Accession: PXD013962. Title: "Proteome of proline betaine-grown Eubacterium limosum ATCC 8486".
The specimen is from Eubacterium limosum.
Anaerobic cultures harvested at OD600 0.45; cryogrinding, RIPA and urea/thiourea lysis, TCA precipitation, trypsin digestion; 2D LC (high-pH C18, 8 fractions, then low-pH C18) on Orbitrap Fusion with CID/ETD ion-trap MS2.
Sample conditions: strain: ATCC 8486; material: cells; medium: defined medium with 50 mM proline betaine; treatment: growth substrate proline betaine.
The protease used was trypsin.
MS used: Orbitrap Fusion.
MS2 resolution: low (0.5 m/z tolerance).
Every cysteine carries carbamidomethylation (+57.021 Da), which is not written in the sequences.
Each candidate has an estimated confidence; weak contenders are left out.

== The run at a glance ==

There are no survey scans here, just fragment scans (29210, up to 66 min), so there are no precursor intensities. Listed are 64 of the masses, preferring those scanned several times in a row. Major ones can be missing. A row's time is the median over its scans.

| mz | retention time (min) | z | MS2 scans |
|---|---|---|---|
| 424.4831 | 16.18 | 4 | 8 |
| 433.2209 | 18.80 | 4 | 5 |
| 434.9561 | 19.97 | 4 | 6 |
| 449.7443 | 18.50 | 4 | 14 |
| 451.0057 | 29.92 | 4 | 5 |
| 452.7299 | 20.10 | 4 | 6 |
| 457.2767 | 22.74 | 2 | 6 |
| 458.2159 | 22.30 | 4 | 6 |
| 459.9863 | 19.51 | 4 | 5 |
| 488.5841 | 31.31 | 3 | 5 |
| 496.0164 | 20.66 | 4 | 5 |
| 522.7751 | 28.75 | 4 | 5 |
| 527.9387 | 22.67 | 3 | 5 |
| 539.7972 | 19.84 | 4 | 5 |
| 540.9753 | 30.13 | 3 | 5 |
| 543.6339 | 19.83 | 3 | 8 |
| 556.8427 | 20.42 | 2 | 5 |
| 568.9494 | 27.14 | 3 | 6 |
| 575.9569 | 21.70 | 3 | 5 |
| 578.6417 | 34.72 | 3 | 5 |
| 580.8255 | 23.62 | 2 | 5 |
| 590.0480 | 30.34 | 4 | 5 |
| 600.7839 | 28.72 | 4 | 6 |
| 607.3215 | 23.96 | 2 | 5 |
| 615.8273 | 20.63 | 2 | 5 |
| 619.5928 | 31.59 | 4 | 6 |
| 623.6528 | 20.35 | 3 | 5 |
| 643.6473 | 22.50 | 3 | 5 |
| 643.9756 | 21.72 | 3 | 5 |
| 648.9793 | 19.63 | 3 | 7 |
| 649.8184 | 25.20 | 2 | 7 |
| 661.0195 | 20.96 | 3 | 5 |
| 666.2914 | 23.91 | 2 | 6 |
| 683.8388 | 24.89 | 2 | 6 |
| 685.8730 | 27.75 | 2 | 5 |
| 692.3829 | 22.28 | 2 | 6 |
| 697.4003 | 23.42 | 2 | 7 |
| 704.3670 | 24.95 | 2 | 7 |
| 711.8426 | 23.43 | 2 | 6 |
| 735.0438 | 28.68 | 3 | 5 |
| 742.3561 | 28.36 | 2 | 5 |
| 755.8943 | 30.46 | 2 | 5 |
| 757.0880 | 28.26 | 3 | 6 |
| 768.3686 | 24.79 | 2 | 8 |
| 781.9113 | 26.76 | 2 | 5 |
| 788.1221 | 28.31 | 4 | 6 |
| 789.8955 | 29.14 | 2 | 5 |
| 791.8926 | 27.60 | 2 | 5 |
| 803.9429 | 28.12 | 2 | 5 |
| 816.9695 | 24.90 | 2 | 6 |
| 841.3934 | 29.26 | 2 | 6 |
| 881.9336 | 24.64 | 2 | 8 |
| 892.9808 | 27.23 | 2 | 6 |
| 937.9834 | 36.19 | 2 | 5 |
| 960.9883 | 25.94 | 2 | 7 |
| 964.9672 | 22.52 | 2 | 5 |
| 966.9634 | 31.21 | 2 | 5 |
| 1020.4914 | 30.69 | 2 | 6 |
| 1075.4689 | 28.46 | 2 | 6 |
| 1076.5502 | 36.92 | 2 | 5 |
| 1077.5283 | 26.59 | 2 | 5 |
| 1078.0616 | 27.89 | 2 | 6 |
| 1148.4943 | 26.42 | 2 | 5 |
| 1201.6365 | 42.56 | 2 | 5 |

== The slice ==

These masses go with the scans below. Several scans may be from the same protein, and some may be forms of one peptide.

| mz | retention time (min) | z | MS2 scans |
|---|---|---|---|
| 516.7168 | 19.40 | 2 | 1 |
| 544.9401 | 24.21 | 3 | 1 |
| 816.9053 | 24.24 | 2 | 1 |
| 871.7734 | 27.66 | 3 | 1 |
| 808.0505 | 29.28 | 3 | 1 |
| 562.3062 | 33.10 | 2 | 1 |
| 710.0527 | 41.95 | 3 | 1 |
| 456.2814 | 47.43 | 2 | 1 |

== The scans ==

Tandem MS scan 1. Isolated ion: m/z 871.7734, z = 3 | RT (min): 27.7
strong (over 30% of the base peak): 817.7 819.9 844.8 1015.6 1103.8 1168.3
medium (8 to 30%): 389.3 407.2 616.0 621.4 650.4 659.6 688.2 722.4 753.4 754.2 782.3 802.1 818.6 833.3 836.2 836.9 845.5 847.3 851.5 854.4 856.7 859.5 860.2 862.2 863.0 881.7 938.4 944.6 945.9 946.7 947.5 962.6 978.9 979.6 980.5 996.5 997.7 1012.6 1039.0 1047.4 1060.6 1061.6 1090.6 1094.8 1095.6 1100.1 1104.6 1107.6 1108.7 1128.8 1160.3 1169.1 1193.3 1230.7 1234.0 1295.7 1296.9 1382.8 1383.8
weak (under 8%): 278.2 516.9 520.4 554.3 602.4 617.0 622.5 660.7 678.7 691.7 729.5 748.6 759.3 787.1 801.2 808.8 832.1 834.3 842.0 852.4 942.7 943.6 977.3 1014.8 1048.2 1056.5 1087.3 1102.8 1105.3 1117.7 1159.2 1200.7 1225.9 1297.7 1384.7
Assignments:
mz,ion
278.2,y(2)
389.3,y(3)-18
407.2,y(3)
520.4,y(4)
554.3,y(9)^2
616.0,b(11)^2
621.4,y(5)
659.6,b(12)^2
688.2,b(13)^2
722.4,y(6)
748.6,y(13)^2
753.4,b(14)^2
817.7,b(15)^2
851.5,y(7)
852.4,y(7) M+1
881.7,b(16)^2
962.6,y(8)-17
979.6,y(8)
1047.4,b(19)^2
1060.6,b(9)
1061.6,b(9) M+1
1090.6,y(9)-17
1094.8,b(20)-18^2
1103.8,b(20)^2
1107.6,y(9)
1108.7,y(9) M+1
1117.7,b(10)
1128.8,y(20)^2
1159.2,b(21)-18^2
1168.3,b(21)^2
1193.3,y(21)^2
1230.7,b(11)
1234.0,b(22)^2
1295.7,y(11)
1296.9,y(11) M+1
1382.8,y(12)
1383.8,y(12) M+1
Peptide matches:
  VQEHKPDIIGLSGMQQETTIEMK as its M+1 isotope (confidence 0.99)
Source protein: Cobalamin-binding protein (B2M23_05770, A0AAC9W1W5)

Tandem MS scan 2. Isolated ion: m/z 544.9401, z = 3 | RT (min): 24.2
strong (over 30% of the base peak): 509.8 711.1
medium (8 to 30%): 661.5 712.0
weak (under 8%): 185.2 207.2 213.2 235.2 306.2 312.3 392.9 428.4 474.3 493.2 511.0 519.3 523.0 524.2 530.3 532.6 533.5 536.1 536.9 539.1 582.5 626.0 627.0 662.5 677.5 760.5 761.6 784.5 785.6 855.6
Assignments:
mz,ion
185.2,a(2)
213.2,b(2)
626.0,y(11)^2
661.5,y(12)^2
711.1,y(13)^2
760.5,y(14)^2
Peptide matches:
  IVVASVYGDCHDIGK (confidence 0.90)
Source protein: Cobalamin-binding protein (B2M23_05770, A0AAC9W1W5)

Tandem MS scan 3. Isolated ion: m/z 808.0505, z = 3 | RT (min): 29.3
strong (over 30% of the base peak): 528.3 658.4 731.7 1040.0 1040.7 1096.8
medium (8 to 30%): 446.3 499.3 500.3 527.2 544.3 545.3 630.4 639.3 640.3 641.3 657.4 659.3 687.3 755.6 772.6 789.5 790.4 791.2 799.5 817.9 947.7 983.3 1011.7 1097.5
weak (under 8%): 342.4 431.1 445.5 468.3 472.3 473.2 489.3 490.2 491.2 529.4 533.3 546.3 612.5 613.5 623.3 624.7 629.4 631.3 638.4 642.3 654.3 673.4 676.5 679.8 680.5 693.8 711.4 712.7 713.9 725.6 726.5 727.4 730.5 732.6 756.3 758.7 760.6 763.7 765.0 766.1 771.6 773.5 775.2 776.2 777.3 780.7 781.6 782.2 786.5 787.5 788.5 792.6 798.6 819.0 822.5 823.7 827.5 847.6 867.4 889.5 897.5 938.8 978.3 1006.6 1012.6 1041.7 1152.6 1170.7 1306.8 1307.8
Assignments:
mz,ion
468.3,y(4)
654.3,y(6)
711.4,y(7)
731.7,y(22)^3
817.9,y(16)^2
867.4,y(17)^2
897.5,y(9)
947.7,y(18)^2
983.3,y(19)^2
1011.7,y(20)^2
1040.0,y(21)^2
1096.8,y(22)^2
Peptide matches:
  VMIGGACVDDGVTHLSVGADYGTK (confidence 0.99)
Source protein: Cobalamin-binding protein (B2M23_05770, A0AAC9W1W5)

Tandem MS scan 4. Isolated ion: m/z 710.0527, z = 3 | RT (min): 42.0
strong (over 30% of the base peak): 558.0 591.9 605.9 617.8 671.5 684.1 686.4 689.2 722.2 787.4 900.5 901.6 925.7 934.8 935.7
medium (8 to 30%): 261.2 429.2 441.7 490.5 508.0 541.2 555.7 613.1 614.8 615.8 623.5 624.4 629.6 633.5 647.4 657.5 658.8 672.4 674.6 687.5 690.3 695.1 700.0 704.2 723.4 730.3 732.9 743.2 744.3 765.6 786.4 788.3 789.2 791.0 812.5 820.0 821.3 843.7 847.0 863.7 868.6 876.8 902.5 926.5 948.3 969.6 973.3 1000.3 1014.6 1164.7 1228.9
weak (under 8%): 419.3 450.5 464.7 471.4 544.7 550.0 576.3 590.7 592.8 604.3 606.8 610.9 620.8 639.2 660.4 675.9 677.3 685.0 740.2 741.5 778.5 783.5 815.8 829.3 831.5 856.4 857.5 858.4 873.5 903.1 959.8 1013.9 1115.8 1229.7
Assignments:
mz,ion
261.2,b(2)
429.2,b(4)
558.0,y(10)^2
605.9,b(11)-18^2
614.8,b(11)^2
671.5,b(12)^2
686.4,y(6)
687.5,y(6) M+1
704.2,parent-18^3
722.2,b(13)^2
787.4,y(7)
788.3,y(7) M+1
820.0,b(15)^2
900.5,y(8)
934.8,y(17)^2
1014.6,b(9)
Peptide matches:
  FIPADEELVTILTPVLDDK (confidence 0.99)
Source protein: Sigma 54-interacting transcriptional regulator (PTZ04_16210, A0ABT5UT25)

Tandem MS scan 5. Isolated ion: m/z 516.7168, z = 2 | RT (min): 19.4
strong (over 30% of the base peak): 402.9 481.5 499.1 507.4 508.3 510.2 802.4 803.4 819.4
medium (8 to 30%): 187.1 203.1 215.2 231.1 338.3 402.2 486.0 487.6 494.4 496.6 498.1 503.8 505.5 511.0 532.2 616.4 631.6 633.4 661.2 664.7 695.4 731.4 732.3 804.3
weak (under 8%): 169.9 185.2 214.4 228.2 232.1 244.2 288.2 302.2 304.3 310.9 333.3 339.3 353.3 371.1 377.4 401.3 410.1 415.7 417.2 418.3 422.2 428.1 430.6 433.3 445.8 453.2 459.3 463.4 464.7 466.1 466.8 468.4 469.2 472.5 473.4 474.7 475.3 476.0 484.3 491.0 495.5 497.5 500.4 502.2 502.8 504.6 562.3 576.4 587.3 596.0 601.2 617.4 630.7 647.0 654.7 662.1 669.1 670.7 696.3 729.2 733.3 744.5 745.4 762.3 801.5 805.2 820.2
Assignments:
mz,ion
203.1,a(2)
231.1,b(2)
302.2,b(3)
338.3,y(2)
417.2,b(4)
507.4,parent-18^2
562.3,b(5)-18
616.4,y(4)
617.4,y(4) M+1
695.4,b(6)
696.3,b(6) M+1
731.4,y(5)
732.3,y(5) M+1
802.4,y(6)
803.4,y(6) M+1
Peptide matches:
  TEADYDYR (confidence 0.99)
Source protein: Class B sortase (srtB, A0ABT5UJE3)

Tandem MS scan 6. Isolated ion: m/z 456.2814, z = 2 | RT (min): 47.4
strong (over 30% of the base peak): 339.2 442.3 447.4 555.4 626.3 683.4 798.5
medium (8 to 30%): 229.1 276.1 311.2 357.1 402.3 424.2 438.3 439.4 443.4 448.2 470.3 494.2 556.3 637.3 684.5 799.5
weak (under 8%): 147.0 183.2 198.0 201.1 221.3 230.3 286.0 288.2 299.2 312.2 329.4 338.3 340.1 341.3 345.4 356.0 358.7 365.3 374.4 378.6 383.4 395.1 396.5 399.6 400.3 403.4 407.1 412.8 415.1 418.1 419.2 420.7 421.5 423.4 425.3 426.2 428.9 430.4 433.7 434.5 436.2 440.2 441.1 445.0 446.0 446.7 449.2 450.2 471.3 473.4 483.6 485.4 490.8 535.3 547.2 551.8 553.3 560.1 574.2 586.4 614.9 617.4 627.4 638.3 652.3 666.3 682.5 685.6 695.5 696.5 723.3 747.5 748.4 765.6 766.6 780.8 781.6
Assignments:
mz,ion
147.0,y(1)
439.4,b(4)
440.2,b(4) M+1
447.4,parent-18^2
535.3,b(5)-18
553.3,b(5)
555.4,y(5)-17
556.3,y(5)-17 M+1
747.5,b(7)-18
Peptide matches:
  ELPVNVIK (confidence 0.85)
  none of these (confidence 0.15)
Source protein: EAL domain-containing protein (PTZ04_13715, A0ABT5UR97)

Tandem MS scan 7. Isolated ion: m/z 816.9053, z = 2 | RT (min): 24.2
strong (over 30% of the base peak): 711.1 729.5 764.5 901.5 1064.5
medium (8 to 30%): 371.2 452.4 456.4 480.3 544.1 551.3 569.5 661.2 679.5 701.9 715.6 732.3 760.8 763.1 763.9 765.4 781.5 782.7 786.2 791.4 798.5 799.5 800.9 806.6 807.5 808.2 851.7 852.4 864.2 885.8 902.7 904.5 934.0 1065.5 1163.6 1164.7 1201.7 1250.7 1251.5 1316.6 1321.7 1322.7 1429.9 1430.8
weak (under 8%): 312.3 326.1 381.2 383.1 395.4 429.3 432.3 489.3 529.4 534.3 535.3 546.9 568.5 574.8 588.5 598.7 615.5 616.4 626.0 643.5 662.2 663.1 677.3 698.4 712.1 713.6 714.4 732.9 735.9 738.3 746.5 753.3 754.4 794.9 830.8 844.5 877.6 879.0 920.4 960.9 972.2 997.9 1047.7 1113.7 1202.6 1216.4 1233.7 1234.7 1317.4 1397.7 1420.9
Same neutral mass as scan 2, in a different charge state and at about the same time. The peaks in common include that scan's y(11)^2, y(13)^2 and y(14)^2.
Assignments:
mz,ion
312.3,b(3)
432.3,y(4)
452.4,b(5)-18
551.3,y(5)-18 or b(6)-18
569.5,b(6) or y(5)
626.0,y(11)^2
711.1,y(13)^2
729.5,y(6)
760.8,y(14)^2
808.2,parent-18^2
844.5,y(7)
901.5,y(8)
902.7,y(8) M+1
904.5,b(9)
1064.5,y(9)
1065.5,y(9) M+1
1163.6,y(10)
1164.7,y(10) M+1
1201.7,b(11)
1202.6,b(11) M+1
1250.7,y(11)
1251.5,y(11) M+1
1316.6,b(12)
1317.4,b(12) M+1
1321.7,y(12)
1322.7,y(12) M+1
1420.9,y(13)
1429.9,b(13)
1430.8,b(13) M+1
Peptide matches:
  IVVASVYGDCHDIGK (confidence 0.99)
Source protein: Cobalamin-binding protein (B2M23_05770, A0AAC9W1W5)

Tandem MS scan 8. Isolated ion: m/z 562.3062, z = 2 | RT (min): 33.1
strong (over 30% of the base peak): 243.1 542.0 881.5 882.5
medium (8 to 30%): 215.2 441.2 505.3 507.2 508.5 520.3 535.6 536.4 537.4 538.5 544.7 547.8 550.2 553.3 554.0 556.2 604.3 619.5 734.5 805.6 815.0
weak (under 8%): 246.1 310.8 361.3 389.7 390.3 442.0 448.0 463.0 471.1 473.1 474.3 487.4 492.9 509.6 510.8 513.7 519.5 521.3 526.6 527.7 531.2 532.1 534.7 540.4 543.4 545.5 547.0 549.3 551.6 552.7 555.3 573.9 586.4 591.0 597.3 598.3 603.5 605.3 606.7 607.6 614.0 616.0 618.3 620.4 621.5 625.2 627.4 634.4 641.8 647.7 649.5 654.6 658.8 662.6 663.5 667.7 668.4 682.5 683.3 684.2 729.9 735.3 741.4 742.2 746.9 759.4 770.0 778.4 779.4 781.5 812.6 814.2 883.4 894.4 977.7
Assignments:
mz,ion
215.2,a(2)
243.1,b(2)
441.2,y(7)^2
505.3,b(4)
520.3,y(4)
521.3,y(4) M+1
553.3,parent-18^2
586.4,b(5)-18
604.3,b(5)
619.5,y(5)
734.5,y(6)
735.3,y(6) M+1
881.5,y(7)
882.5,y(7) M+1
Peptide matches:
  LEFDVPYLK (confidence 0.99)
Source protein: Type I restriction modification DNA specificity domain-containing protein (B2M23_14870, A0AAC9QVW8)

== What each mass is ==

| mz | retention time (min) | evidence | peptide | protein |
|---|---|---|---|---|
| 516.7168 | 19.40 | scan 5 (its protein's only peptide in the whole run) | TEADYDYR | srtB (rests on one peptide) |
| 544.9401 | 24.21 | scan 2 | IVVASVYGDCHDIGK | Cobalamin-binding protein (A0AAC9W1W5) |
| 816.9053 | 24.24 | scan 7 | IVVASVYGDCHDIGK | Cobalamin-binding protein (A0AAC9W1W5) |
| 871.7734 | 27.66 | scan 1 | VQEHKPDIIGLSGMQQETTIEMK as its M+1 isotope | Cobalamin-binding protein (A0AAC9W1W5) |
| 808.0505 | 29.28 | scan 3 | VMIGGACVDDGVTHLSVGADYGTK | Cobalamin-binding protein (A0AAC9W1W5) |
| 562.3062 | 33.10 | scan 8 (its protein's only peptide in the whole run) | LEFDVPYLK | Type I restriction modification DNA specificity domain-containing protein (A0AAC9QVW8) (rests on one peptide) |
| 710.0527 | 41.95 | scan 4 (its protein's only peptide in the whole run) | FIPADEELVTILTPVLDDK | Sigma 54-interacting transcriptional regulator (A0ABT5UT25) (rests on one peptide) |
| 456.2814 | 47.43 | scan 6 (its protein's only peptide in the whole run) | ELPVNVIK | EAL domain-containing protein (A0ABT5UR97) (rests on one peptide) |

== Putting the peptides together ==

- Scans 1, 2, 3 and 7: 3 peptides of Cobalamin-binding protein (B2M23_05770, A0AAC9W1W5). These scans cover residues 90-104, 134-156 and 173-196 of its 213 residues.